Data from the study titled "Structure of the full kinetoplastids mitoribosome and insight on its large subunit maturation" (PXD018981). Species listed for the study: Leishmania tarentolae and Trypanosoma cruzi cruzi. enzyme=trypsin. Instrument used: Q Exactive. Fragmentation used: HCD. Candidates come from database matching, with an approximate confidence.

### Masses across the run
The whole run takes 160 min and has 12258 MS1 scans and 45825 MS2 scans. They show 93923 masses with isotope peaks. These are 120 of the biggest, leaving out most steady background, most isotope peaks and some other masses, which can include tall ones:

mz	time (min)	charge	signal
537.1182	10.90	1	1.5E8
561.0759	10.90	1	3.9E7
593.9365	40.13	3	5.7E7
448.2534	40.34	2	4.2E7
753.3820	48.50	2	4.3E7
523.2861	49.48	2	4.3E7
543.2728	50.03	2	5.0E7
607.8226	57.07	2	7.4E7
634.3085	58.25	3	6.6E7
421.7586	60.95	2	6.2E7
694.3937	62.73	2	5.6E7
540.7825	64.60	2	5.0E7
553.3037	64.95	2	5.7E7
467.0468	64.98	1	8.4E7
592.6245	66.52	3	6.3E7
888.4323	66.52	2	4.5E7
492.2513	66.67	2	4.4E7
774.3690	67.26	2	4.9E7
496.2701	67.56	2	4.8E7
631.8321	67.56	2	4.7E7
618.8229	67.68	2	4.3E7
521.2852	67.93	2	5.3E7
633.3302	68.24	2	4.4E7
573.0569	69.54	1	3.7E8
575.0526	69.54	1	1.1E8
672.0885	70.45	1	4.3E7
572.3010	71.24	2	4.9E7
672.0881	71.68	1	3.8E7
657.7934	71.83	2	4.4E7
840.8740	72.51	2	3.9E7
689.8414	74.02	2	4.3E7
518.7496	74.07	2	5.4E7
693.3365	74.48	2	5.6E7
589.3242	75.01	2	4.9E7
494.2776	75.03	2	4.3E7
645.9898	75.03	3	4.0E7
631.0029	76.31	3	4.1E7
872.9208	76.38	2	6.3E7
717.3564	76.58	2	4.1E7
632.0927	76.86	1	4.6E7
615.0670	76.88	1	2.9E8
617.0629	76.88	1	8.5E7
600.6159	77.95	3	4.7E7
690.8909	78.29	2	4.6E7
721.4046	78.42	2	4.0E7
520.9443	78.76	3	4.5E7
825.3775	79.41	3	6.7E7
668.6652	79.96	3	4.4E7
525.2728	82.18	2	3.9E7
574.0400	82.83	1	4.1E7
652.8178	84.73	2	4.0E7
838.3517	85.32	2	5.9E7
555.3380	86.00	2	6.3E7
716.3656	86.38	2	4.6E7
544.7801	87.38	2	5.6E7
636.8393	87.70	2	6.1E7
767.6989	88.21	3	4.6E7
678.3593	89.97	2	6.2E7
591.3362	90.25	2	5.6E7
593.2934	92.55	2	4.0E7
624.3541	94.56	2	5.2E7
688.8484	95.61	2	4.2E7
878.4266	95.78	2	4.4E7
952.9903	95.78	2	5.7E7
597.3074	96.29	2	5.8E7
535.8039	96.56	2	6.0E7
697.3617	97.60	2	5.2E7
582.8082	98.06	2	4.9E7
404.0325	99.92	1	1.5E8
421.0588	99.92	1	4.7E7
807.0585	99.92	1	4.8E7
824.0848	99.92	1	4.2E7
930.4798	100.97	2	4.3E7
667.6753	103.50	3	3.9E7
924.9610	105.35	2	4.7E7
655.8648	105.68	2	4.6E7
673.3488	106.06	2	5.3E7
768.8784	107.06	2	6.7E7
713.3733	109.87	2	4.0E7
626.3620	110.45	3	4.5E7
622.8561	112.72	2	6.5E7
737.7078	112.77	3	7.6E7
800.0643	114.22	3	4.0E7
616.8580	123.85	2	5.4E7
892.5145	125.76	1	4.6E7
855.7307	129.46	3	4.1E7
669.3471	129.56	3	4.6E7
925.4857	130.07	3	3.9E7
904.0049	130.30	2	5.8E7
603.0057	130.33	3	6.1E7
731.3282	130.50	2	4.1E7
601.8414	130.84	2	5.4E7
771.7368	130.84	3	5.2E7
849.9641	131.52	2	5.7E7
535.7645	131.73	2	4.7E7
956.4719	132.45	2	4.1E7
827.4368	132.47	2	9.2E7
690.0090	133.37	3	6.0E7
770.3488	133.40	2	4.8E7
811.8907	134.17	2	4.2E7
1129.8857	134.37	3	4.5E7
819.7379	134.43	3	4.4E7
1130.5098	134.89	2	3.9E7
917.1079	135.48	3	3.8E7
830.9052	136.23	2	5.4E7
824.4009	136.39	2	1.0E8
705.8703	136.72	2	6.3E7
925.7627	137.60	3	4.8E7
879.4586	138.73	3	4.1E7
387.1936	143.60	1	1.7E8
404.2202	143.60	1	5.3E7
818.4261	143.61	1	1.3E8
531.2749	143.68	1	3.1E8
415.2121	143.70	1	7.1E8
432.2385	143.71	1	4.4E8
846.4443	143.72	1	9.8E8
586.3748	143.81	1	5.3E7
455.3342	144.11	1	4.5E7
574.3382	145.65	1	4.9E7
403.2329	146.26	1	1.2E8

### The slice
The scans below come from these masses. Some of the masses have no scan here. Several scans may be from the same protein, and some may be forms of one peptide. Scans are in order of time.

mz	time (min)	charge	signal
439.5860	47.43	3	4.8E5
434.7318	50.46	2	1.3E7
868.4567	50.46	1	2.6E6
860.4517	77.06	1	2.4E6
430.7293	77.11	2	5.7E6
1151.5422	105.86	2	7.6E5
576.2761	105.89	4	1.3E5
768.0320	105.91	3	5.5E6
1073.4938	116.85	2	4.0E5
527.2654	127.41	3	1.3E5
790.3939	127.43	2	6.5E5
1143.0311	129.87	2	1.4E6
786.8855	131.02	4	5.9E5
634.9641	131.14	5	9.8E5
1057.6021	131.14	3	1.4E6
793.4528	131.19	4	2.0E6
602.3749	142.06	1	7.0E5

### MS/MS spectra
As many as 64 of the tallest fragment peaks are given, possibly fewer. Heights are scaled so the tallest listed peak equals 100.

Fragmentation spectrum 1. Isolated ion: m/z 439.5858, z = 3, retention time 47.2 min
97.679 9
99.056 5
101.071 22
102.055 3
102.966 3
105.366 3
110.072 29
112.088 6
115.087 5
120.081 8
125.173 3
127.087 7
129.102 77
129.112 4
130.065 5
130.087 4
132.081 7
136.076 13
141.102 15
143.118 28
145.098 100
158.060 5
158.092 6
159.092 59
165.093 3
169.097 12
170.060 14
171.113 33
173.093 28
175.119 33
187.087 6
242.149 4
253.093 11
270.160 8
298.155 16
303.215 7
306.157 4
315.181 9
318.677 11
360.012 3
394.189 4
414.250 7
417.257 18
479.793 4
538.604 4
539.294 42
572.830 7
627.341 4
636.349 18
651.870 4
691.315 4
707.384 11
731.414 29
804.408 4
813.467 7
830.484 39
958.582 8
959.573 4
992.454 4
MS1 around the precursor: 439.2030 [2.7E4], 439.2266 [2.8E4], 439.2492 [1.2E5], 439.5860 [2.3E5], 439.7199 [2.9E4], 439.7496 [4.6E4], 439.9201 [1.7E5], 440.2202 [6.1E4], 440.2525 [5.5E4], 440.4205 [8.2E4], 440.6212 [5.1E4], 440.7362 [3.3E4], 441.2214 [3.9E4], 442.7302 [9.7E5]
Peptide candidates: {"TAWKVSNLNKR": "99%"}
Labelled peaks: 112.088 -> imm(R-NH3), 129.112 -> imm(R), 145.098 -> a2, 158.092 -> y1-NH3, 159.092 -> imm(W), 173.093 -> b2, 175.119 -> y1, 303.215 -> y2, 315.181 -> WK internal, 414.250 -> WKV internal, 417.257 -> y3, 479.793 -> y8++, 572.830 -> y9++, 731.414 -> y6, 813.467 -> y7-NH3, 830.484 -> y7, 958.582 -> y8

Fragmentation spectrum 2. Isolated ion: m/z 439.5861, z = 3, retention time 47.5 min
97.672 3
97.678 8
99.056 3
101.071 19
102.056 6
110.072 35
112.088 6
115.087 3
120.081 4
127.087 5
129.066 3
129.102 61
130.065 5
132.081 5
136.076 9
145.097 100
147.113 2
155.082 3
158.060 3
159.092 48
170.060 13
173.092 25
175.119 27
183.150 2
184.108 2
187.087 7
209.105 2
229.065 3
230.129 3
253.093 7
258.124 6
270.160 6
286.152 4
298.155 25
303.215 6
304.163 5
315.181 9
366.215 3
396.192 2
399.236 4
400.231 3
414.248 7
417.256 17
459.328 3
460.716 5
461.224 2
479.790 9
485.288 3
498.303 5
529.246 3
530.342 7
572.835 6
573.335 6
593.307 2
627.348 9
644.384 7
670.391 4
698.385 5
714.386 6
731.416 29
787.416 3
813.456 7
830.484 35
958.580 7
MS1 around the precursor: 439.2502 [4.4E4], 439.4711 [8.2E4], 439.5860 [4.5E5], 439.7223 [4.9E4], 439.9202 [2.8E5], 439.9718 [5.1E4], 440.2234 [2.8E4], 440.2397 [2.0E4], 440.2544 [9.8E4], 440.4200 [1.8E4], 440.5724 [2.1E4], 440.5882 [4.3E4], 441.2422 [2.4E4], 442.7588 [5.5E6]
Same precursor as scan 1 and at about the same time. Shared peaks include that scan's y1, y2, y3, y6, y7, y8, y8++ and y9++.
Peptide candidates: {"TAWKVSNLNKR": "99%"}
Labelled peaks: 112.088 -> imm(R-NH3), 145.097 -> a2, 155.082 -> b2-H2O, 159.092 -> imm(W), 173.092 -> b2, 175.119 -> y1, 230.129 -> AW-CO internal, 258.124 -> AW internal, 303.215 -> y2, 315.181 -> WK internal, 366.215 -> y6++, 400.231 -> y3-NH3, 414.248 -> WKV internal, 417.256 -> y3, 479.790 -> y8++, 485.288 -> AWKV internal, 530.342 -> y4, 572.835 -> y9++, 573.335 -> y9++ M+1, 644.384 -> y5, 714.386 -> y6-NH3, 731.416 -> y6, 787.416 -> b7, 813.456 -> y7-NH3, 830.484 -> y7, 958.580 -> y8

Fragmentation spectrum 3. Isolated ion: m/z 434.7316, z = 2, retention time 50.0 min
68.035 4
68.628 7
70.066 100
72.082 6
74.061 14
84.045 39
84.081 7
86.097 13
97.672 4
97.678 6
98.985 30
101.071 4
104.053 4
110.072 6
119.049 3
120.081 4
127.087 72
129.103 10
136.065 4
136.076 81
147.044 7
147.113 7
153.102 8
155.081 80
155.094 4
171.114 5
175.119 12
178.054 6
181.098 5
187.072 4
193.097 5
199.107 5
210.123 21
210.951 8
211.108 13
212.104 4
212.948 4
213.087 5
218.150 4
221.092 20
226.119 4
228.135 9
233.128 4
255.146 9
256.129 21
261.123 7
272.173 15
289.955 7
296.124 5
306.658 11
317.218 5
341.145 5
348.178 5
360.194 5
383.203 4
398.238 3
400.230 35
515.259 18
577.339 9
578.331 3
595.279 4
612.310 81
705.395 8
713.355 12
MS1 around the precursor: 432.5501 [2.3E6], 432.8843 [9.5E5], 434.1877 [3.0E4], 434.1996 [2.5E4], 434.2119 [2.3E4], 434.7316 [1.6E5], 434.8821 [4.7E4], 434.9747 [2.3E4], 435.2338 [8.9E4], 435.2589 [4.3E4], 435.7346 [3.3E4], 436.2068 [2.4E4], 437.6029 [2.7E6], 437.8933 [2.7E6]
Peptide candidates: {"YGAPYVAK": "99%"}
Labelled peaks: 70.066 -> imm(P), 72.082 -> imm(V), 84.081 -> imm(K-NH3), 129.103 -> y1-H2O, 136.076 -> imm(Y), 147.113 -> y1, 193.097 -> a2, 218.150 -> y2, 221.092 -> b2, 226.119 -> GAP internal, 317.218 -> y3, 360.194 -> PYV internal, 577.339 -> y5, 705.395 -> y7

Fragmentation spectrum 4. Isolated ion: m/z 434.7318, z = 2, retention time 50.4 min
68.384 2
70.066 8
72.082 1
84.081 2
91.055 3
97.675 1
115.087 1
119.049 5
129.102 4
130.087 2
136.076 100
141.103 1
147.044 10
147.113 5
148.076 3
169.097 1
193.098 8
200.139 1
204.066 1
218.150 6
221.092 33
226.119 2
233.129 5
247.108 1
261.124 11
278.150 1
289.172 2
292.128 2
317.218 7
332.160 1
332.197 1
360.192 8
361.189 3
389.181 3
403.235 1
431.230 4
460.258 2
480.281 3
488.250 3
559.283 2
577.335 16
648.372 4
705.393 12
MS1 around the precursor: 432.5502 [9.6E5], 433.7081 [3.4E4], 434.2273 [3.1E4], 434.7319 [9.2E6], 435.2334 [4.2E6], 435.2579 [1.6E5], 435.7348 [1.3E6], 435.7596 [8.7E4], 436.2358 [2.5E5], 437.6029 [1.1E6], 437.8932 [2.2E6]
The same precursor as scan 3 and at about the same time. Recurring here: that scan's b2, y1, y2, y3, y5 and y7.
Peptide candidates: {"YGAPYVAK": "99%"}
Labelled peaks: 70.066 -> imm(P), 72.082 -> imm(V), 84.081 -> imm(K-NH3), 129.102 -> y1-H2O, 130.087 -> y1-NH3, 136.076 -> imm(Y), 141.103 -> AP-CO internal, 147.113 -> y1, 169.097 -> AP internal, 193.098 -> a2, 200.139 -> y2-H2O, 218.150 -> y2, 221.092 -> b2, 226.119 -> GAP internal, 233.129 -> PY-CO internal, 261.124 -> PY internal, 289.172 -> y5++, 292.128 -> b3, 317.218 -> y3, 332.160 -> APY internal, 360.192 -> PYV internal, 361.189 -> a4, 389.181 -> b4, 431.230 -> APYV internal, 480.281 -> y4, 577.335 -> y5, 648.372 -> y6, 705.393 -> y7

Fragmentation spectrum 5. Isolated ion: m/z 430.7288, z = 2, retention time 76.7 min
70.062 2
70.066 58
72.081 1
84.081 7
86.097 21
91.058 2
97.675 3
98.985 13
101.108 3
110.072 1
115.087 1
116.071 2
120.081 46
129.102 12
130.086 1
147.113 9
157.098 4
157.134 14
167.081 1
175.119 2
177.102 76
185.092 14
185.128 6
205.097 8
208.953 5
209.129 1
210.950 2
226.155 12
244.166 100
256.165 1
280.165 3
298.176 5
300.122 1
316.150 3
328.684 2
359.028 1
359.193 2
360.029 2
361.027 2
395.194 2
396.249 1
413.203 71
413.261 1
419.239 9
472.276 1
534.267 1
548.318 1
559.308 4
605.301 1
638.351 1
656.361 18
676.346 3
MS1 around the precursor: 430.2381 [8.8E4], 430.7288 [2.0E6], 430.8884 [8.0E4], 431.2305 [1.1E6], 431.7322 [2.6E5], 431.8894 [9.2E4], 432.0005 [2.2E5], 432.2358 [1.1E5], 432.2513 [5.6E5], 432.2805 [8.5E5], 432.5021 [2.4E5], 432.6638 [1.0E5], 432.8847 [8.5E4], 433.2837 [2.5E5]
Peptide candidates: {"GFPSLDPK": "99%"}
Labelled peaks: 70.066 -> imm(P), 84.081 -> imm(K-NH3), 86.097 -> imm(L/I), 101.108 -> imm(K), 120.081 -> imm(F), 129.102 -> y1-H2O, 130.086 -> y1-NH3, 147.113 -> y1, 157.098 -> PS-CO internal, 167.081 -> PS-H2O internal, 177.102 -> a2, 185.092 -> PS internal, 205.097 -> b2, 226.155 -> y2-H2O, 244.166 -> y2, 280.165 -> PSL-H2O internal, 298.176 -> PSL internal, 316.150 -> SLD internal, 328.684 -> y6++, 359.193 -> y3, 413.203 -> PSLD internal, 472.276 -> y4, 559.308 -> y5, 638.351 -> y6-H2O, 656.361 -> y6

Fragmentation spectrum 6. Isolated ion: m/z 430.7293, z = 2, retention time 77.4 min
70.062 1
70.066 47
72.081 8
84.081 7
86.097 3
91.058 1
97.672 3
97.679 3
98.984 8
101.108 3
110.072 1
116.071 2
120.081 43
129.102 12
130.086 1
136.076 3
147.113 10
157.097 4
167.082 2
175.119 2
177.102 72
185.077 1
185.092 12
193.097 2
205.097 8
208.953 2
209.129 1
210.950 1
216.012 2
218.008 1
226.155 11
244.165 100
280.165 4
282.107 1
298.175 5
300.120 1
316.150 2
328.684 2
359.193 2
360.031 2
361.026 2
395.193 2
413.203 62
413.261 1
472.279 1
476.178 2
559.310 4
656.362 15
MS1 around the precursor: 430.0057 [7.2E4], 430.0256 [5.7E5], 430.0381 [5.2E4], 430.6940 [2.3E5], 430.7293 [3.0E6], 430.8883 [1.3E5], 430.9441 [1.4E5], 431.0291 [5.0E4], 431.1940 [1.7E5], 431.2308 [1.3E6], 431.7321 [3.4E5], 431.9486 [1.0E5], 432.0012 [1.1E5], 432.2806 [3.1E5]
The same precursor as scan 5. Shared peaks include that scan's b2, y1, y2, y3, y4, y5, y6 and y6++.
Peptide candidates: {"GFPSLDPK": "99%"}
Labelled peaks: 70.066 -> imm(P), 84.081 -> imm(K-NH3), 86.097 -> imm(L/I), 101.108 -> imm(K), 120.081 -> imm(F), 129.102 -> y1-H2O, 130.086 -> y1-NH3, 147.113 -> y1, 157.097 -> PS-CO internal, 167.082 -> PS-H2O internal, 177.102 -> a2, 185.092 -> PS internal, 205.097 -> b2, 226.155 -> y2-H2O, 244.165 -> y2, 280.165 -> PSL-H2O internal, 298.175 -> PSL internal, 316.150 -> SLD internal, 328.684 -> y6++, 359.193 -> y3, 413.203 -> PSLD internal, 472.279 -> y4, 559.310 -> y5, 656.362 -> y6

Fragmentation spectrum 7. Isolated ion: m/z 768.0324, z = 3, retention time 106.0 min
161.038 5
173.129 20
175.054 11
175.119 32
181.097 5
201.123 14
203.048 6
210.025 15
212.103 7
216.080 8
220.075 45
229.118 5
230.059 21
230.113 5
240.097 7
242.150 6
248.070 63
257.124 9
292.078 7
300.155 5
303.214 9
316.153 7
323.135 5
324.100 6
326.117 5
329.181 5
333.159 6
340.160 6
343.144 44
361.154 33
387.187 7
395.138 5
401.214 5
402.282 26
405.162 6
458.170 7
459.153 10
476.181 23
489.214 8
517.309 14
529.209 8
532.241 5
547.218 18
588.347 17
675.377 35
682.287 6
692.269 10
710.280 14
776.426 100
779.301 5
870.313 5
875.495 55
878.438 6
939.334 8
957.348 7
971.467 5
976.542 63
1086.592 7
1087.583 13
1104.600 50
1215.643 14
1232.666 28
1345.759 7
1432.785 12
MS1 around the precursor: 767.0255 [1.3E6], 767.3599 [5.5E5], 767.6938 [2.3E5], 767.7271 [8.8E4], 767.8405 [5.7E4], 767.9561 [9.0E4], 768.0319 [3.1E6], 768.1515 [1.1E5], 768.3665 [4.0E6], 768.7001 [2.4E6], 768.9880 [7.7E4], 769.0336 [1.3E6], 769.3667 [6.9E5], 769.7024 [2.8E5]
Peptide candidates: {"C[+57.0215]SLDAYC[+57.0215]SLQQTVTSADVKR": "99%"}
Labelled peaks: 173.129 -> SL-CO internal, 175.119 -> y1, 201.123 -> SL internal, 212.103 -> QT-H2O internal, 220.075 -> a2, 229.118 -> LD internal, 230.059 -> b2-H2O, 230.113 -> QT internal, 242.150 -> LQ internal, 248.070 -> b2, 257.124 -> QQ internal, 300.155 -> LDA internal, 303.214 -> y2, 316.153 -> SLD internal, 324.100 -> YC[+57.0215] internal, 329.181 -> SLQ internal, 333.159 -> a3, 343.144 -> b3-H2O, 361.154 -> b3, 387.187 -> SLDA internal, 395.138 -> AYC[+57.0215] internal, 402.282 -> y3, 458.170 -> b4-H2O, 476.181 -> b4, 489.214 -> C[+57.0215]SLQ internal, 517.309 -> y4, 529.209 -> b5-H2O, 547.218 -> b5, 588.347 -> y5, 675.377 -> y6, 682.287 -> a6, 692.269 -> b6-H2O, 710.280 -> b6, 776.426 -> y7, 870.313 -> b7, 875.495 -> y8, 878.438 -> y15++, 939.334 -> b8-H2O, 957.348 -> b8, 971.467 -> y17++, 976.542 -> y9, 1086.592 -> y10-H2O, 1087.583 -> y10-NH3, 1104.600 -> y10, 1215.643 -> y11-NH3, 1232.666 -> y11, 1432.785 -> y13

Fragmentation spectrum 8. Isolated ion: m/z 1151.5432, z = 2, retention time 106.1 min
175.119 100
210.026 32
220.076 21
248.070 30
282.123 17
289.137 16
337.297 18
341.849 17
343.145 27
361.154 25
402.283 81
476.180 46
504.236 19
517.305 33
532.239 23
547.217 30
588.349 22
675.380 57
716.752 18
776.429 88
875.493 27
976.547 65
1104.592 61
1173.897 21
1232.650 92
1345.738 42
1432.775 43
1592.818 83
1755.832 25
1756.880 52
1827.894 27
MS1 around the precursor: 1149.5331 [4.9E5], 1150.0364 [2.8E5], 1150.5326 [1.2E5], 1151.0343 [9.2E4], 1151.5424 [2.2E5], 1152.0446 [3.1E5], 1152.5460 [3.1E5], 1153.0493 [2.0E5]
Same neutral mass as scan 7, at another charge and at about the same time. Recurring here: scan 7's y5, y6, y7, y8, y9, y10, y11 and y13.
Peptide candidates: {"C[+57.0215]SLDAYC[+57.0215]SLQQTVTSADVKR": "99%"}
Labelled peaks: 175.119 -> y1, 220.076 -> a2, 248.070 -> b2, 343.145 -> b3-H2O, 361.154 -> b3, 402.283 -> y3, 476.180 -> b4, 517.305 -> y4, 547.217 -> b5, 588.349 -> y5, 675.380 -> y6, 776.429 -> y7, 875.493 -> y8, 976.547 -> y9, 1104.592 -> y10, 1232.650 -> y11, 1345.738 -> y12, 1432.775 -> y13, 1592.818 -> y14

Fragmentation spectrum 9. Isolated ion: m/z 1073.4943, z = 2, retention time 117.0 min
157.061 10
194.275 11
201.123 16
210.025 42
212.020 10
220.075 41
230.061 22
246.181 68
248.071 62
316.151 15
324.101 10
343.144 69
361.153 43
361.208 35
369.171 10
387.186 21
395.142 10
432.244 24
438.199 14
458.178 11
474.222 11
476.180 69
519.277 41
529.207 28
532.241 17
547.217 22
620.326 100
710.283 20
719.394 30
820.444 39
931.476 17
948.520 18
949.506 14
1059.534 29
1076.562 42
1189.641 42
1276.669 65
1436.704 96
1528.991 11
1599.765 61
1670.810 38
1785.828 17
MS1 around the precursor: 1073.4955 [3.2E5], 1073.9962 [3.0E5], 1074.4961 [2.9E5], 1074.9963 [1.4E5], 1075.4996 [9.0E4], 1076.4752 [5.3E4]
Against scan 8, the neutral mass is about 156.10 Da lighter. Shared peaks include that scan's b2, b3, b4 and b5. Moved by the same mass: that scan's y3 to 246.181 (y2 here), y4 to 361.208 (y3 here), y5 to 432.244 (y4 here), y6 to 519.277 (y5 here), y7 to 620.326 (y6 here).
Peptide candidates: {"C[+57.0215]SLDAYC[+57.0215]SLQQTVTSADVK": "99%"}
Labelled peaks: 201.123 -> SL internal, 220.075 -> a2, 230.061 -> b2-H2O, 246.181 -> y2, 248.071 -> b2, 316.151 -> SLD internal, 324.101 -> YC[+57.0215] internal, 343.144 -> b3-H2O, 361.153 -> b3, 361.208 -> y3, 387.186 -> SLDA internal, 432.244 -> y4, 476.180 -> b4, 519.277 -> y5, 529.207 -> b5-H2O, 547.217 -> b5, 620.326 -> y6, 710.283 -> b6, 719.394 -> y7, 820.444 -> y8, 931.476 -> y9-NH3, 1059.534 -> y10-NH3, 1076.562 -> y10, 1189.641 -> y11, 1276.669 -> y12, 1436.704 -> y13, 1599.765 -> y14, 1670.810 -> y15, 1785.828 -> y16

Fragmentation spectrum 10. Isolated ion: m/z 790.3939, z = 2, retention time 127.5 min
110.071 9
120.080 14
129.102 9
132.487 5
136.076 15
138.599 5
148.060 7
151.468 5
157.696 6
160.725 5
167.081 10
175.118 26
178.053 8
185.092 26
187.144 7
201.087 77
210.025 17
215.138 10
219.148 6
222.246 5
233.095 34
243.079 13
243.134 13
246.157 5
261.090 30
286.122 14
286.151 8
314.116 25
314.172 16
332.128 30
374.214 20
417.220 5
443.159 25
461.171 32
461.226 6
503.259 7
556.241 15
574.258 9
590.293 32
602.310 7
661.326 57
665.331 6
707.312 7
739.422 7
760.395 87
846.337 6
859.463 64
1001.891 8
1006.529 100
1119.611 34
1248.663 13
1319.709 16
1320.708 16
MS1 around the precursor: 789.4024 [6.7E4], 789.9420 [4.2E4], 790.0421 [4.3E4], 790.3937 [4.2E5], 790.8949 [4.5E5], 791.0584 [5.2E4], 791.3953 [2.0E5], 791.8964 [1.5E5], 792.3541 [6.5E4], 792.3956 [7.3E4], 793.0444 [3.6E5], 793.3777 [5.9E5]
Peptide candidates: {"EMAEIFVVASEAQR": "99%"}
Labelled peaks: 120.080 -> imm(F), 175.118 -> y1, 201.087 -> AE internal, 215.138 -> EI-CO internal, 233.095 -> a2, 243.079 -> b2-H2O, 243.134 -> EI internal, 261.090 -> b2, 286.151 -> y2-NH3, 314.116 -> b3-H2O, 314.172 -> AEI internal, 332.128 -> b3, 374.214 -> y3, 443.159 -> b4-H2O, 461.171 -> b4, 503.259 -> y4, 556.241 -> b5-H2O, 574.258 -> b5, 590.293 -> y5, 661.326 -> y6, 760.395 -> y7, 859.463 -> y8, 1006.529 -> y9, 1119.611 -> y10, 1248.663 -> y11, 1319.709 -> y12, 1320.708 -> y12 M+1

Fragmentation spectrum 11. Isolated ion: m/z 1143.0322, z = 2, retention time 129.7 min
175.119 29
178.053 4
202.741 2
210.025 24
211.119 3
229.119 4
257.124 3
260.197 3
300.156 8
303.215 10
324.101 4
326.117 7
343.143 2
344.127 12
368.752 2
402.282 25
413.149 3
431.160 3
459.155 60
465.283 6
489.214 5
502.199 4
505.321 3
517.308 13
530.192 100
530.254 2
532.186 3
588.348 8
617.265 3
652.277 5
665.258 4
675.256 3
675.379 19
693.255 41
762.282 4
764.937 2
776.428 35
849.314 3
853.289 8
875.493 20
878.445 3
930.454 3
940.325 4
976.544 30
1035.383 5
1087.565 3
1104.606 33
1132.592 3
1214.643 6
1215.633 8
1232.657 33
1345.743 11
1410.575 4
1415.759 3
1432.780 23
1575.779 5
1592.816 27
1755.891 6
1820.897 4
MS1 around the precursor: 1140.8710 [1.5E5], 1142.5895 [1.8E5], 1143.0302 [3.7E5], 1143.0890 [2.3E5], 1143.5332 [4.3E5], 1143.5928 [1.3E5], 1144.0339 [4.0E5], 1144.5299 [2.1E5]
Compared with scan 8, the neutral mass is about 17.02 Da lighter. Recurring here: scan 8's y7, y8, y9, y10, y11, y12, y13 and y14. Moved by the same mass: scan 8's b3 to 344.127, b4 to 459.155, b5 to 530.192.
Peptide candidates: {"C[+39.9949]SLDAYC[+57.0215]SLQQTVTSADVKR": "70%", "something else": "30%"}
Labelled peaks: 175.119 -> y1, 229.119 -> LD internal, 257.124 -> QQ internal, 300.156 -> LDA internal, 303.215 -> y2, 324.101 -> YC[+57.0215] internal, 326.117 -> b3-H2O, 344.127 -> b3, 402.282 -> y3, 431.160 -> a4, 459.155 -> b4, 489.214 -> C[+57.0215]SLQ internal, 502.199 -> a5, 517.308 -> y4, 530.192 -> b5, 588.348 -> y5, 665.258 -> a6, 675.256 -> b6-H2O, 675.379 -> y6, 693.255 -> b6, 776.428 -> y7, 853.289 -> b7, 875.493 -> y8, 878.445 -> y15++, 940.325 -> b8, 976.544 -> y9, 1035.383 -> b9-H2O, 1087.565 -> y10-NH3, 1104.606 -> y10, 1214.643 -> y11-H2O, 1215.633 -> y11-NH3, 1232.657 -> y11, 1345.743 -> y12, 1410.575 -> b12, 1415.759 -> y13-NH3, 1432.780 -> y13, 1575.779 -> y14-NH3, 1592.816 -> y14, 1755.891 -> y15

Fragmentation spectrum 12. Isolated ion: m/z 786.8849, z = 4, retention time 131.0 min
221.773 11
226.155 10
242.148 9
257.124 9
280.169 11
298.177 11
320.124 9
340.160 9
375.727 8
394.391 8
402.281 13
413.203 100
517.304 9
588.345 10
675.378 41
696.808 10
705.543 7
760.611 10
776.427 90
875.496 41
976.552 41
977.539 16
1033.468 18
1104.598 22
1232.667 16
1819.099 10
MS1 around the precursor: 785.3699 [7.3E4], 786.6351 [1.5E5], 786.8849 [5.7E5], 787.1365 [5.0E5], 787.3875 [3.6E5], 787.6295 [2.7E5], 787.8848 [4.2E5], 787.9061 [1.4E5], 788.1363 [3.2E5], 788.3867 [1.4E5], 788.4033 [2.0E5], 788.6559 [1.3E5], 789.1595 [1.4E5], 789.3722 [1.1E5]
Peptide candidates: {"GFPSLDPKC[+57.0215]SLDAYC[+57.0215]SLQQTVTSADVKR isolated at M+1": "90%"}
Labelled peaks: 226.155 -> PK internal, 242.148 -> LQ internal, 257.124 -> QQ internal, 298.177 -> PSL internal, 402.281 -> y3, 413.203 -> b8-NH3++, 517.304 -> y4, 588.345 -> y5, 675.378 -> y6, 776.427 -> y7, 875.496 -> y8, 976.552 -> y9, 1104.598 -> y10, 1232.667 -> y11

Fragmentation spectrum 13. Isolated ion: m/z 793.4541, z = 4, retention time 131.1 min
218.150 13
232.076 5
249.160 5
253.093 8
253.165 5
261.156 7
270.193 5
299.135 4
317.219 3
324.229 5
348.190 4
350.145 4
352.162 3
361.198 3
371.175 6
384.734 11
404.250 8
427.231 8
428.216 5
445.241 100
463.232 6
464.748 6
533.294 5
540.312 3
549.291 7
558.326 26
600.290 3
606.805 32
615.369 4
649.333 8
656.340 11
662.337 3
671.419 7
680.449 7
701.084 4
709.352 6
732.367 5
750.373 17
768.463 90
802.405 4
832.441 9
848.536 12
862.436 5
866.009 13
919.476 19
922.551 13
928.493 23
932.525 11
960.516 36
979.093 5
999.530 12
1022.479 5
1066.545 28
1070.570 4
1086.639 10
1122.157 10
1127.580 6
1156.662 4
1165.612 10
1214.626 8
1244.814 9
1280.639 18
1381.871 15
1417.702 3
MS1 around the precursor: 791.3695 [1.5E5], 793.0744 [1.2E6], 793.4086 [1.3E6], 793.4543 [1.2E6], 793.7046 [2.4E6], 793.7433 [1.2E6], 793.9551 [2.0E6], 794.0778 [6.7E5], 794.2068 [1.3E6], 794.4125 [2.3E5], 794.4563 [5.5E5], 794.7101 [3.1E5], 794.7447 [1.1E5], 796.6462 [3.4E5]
Peptide candidates: {"LRPLLSPAIVALHPHDILSGAAC[+57.0215]PILPSNK": "99%"}
Labelled peaks: 232.076 -> AC[+57.0215] internal, 253.093 -> HD internal, 253.165 -> b2-NH3, 261.156 -> y2, 270.193 -> b2, 299.135 -> PSN internal, 324.229 -> PLL internal, 348.190 -> y3, 350.145 -> PHD internal, 371.175 -> C[+57.0215]PI internal, 384.734 -> y7++, 427.231 -> y4-H2O, 428.216 -> y4-NH3, 445.241 -> y4, 463.232 -> PHDI internal, 464.748 -> y8++, 540.312 -> y5-H2O, 558.326 -> y5, 615.369 -> b17+++, 680.449 -> b6, 701.084 -> b20+++, 768.463 -> y7, 848.536 -> b8, 866.009 -> b16++, 922.551 -> b17++, 928.493 -> y8, 979.093 -> b18++, 999.530 -> y9, 1070.570 -> y10, 1086.639 -> b21++, 1122.157 -> b22++, 1127.580 -> y11, 1214.626 -> y12, 1244.814 -> b12, 1381.871 -> b13
Further peaks fit a co-eluting peptide: RLYSETPLHDVFSGLEESVAK (3+), giving 218.150 -> y2, 317.219 -> y3, 404.250 -> y4, 533.294 -> y5, 649.333 -> b5, 662.337 -> y6, 832.441 -> y8, 919.476 -> y9, 960.516 -> b8, 1066.545 -> y10, 1165.612 -> y11, 1280.639 -> y12, 1417.702 -> y13

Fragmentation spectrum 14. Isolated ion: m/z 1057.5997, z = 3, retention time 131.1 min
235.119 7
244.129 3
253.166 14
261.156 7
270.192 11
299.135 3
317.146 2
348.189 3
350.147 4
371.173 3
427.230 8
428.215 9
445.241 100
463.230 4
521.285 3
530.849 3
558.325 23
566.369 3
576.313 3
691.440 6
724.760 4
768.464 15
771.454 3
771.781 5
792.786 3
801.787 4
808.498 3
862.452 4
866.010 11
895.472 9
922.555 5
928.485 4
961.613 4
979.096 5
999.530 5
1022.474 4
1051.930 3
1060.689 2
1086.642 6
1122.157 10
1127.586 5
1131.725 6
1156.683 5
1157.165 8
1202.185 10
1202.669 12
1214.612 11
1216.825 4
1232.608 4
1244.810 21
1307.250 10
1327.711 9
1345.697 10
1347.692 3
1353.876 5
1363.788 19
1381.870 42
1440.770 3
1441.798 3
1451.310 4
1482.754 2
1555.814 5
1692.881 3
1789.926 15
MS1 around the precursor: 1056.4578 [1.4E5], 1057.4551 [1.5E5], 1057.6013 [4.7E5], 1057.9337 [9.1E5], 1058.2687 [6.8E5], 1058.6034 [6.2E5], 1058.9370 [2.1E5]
The same neutral mass as scan 13, in a different charge state and at about the same time. Recurring here: that scan's y3, y4, y5, y7, y8, y9, y11 and y12.
Peptide candidates: {"LRPLLSPAIVALHPHDILSGAAC[+57.0215]PILPSNK": "99%"}
Labelled peaks: 235.119 -> HP internal, 244.129 -> y2-NH3, 253.166 -> b2-NH3, 261.156 -> y2, 270.192 -> b2, 299.135 -> PSN internal, 348.189 -> y3, 350.147 -> PHD internal, 371.173 -> C[+57.0215]PI internal, 427.230 -> y4-H2O, 428.215 -> y4-NH3, 445.241 -> y4, 463.230 -> PHDI internal, 530.849 -> b10++, 558.325 -> y5, 566.369 -> b11++, 576.313 -> PHDIL internal, 691.440 -> b13++, 768.464 -> y7, 808.498 -> b15++, 866.010 -> b16++, 895.472 -> y17++, 922.555 -> b17++, 928.485 -> y8, 961.613 -> b9, 979.096 -> b18++, 999.530 -> y9, 1051.930 -> parent-NH3+++, 1060.689 -> b10, 1086.642 -> b21++, 1122.157 -> b22++, 1127.586 -> y11, 1131.725 -> b11, 1202.185 -> b23++, 1214.612 -> y12, 1216.825 -> a12, 1244.810 -> b12, 1307.250 -> b25++, 1327.711 -> y13, 1353.876 -> a13, 1363.788 -> b26++, 1381.870 -> b13, 1440.770 -> y14, 1451.310 -> y28++, 1555.814 -> y15, 1692.881 -> y16, 1789.926 -> y17

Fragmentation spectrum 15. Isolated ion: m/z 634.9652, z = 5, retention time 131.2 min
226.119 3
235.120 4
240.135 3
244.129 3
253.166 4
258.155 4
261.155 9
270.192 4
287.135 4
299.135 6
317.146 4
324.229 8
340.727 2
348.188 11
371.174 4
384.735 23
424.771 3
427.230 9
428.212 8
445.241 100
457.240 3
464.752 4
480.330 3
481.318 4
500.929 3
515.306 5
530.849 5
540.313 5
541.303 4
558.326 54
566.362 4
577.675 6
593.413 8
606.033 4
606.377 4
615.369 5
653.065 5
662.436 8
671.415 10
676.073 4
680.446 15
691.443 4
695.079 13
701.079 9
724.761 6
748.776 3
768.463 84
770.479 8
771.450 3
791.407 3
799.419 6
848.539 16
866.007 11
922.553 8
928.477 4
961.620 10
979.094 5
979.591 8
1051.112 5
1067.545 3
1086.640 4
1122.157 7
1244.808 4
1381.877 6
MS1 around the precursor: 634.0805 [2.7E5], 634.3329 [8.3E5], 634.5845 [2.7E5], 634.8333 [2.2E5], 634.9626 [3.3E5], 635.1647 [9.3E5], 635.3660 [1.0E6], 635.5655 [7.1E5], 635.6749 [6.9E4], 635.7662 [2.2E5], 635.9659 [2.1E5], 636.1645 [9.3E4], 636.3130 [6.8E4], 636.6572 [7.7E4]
The same neutral mass as scan 13, in a different charge state and at about the same time. The peaks in common include scan 13's b22++, y2, y3, y4, y5, y7, y7++ and y8++.
Peptide candidates: {"LRPLLSPAIVALHPHDILSGAAC[+57.0215]PILPSNK": "99%"}
Labelled peaks: 235.120 -> HP internal, 244.129 -> y2-NH3, 253.166 -> b2-NH3, 261.155 -> y2, 270.192 -> b2, 287.135 -> SGAA internal, 299.135 -> PSN internal, 324.229 -> PLL internal, 340.727 -> b6++, 348.188 -> y3, 371.174 -> C[+57.0215]PI internal, 384.735 -> y7++, 424.771 -> b8++, 427.230 -> y4-H2O, 428.212 -> y4-NH3, 445.241 -> y4, 464.752 -> y8++, 480.330 -> b4, 481.318 -> b9++, 530.849 -> b10++, 540.313 -> y5-H2O, 541.303 -> y5-NH3, 558.326 -> y5, 566.362 -> b11++, 577.675 -> b16+++, 593.413 -> b5, 615.369 -> b17+++, 653.065 -> b18+++, 662.436 -> b6-H2O, 671.415 -> y6, 680.446 -> b6, 691.443 -> b13++, 701.079 -> b20+++, 724.761 -> b21+++, 768.463 -> y7, 848.539 -> b8, 866.007 -> b16++, 922.553 -> b17++, 961.620 -> b9, 979.094 -> b18++, 979.591 -> b18++ M+1, 1051.112 -> b20++, 1086.640 -> b21++, 1122.157 -> b22++, 1244.808 -> b12, 1381.877 -> b13

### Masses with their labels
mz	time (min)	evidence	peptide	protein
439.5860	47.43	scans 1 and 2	TAWKVSNLNKR	Rhodanese domain-containing protein (A0A640K8H9)
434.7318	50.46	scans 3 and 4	YGAPYVAK	Rhodanese domain-containing protein (A0A640K8H9)
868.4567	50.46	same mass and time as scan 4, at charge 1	YGAPYVAK	Rhodanese domain-containing protein (A0A640K8H9)
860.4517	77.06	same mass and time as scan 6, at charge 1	GFPSLDPK	Rhodanese domain-containing protein (A0A640K8H9)
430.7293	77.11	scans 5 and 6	GFPSLDPK	Rhodanese domain-containing protein (A0A640K8H9)
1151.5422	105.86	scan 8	C[+57.0215]SLDAYC[+57.0215]SLQQTVTSADVKR	Rhodanese domain-containing protein (A0A640K8H9)
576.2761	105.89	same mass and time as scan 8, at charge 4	C[+57.0215]SLDAYC[+57.0215]SLQQTVTSADVKR	Rhodanese domain-containing protein (A0A640K8H9)
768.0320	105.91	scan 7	C[+57.0215]SLDAYC[+57.0215]SLQQTVTSADVKR	Rhodanese domain-containing protein (A0A640K8H9)
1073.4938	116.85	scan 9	C[+57.0215]SLDAYC[+57.0215]SLQQTVTSADVK	Rhodanese domain-containing protein (A0A640K8H9)
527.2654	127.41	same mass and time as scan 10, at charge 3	EMAEIFVVASEAQR	Rhodanese domain-containing protein (A0A640K8H9)
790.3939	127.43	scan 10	EMAEIFVVASEAQR	Rhodanese domain-containing protein (A0A640K8H9)
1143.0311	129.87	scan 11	C[+39.9949]SLDAYC[+57.0215]SLQQTVTSADVKR (uncertain)	Rhodanese domain-containing protein (A0A640K8H9), if the peptide is right
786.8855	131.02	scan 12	GFPSLDPKC[+57.0215]SLDAYC[+57.0215]SLQQTVTSADVKR isolated at M+1	Rhodanese domain-containing protein (A0A640K8H9)
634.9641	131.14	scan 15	LRPLLSPAIVALHPHDILSGAAC[+57.0215]PILPSNK	Rhodanese domain-containing protein (A0A640K8H9)
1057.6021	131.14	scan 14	LRPLLSPAIVALHPHDILSGAAC[+57.0215]PILPSNK	Rhodanese domain-containing protein (A0A640K8H9)
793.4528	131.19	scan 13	LRPLLSPAIVALHPHDILSGAAC[+57.0215]PILPSNK	Rhodanese domain-containing protein (A0A640K8H9)
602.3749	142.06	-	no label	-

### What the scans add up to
- Scans 1, 2, 3, 4, 5, 6, 7, 8, 9, 10, 12, 13, 14 and 15: 8 peptides of Rhodanese domain-containing protein (LtaPh_0400500, A0A640K8H9). These scans cover residues 85-131 and 156-199 of its 244 residues. Scan 11 may belong here too.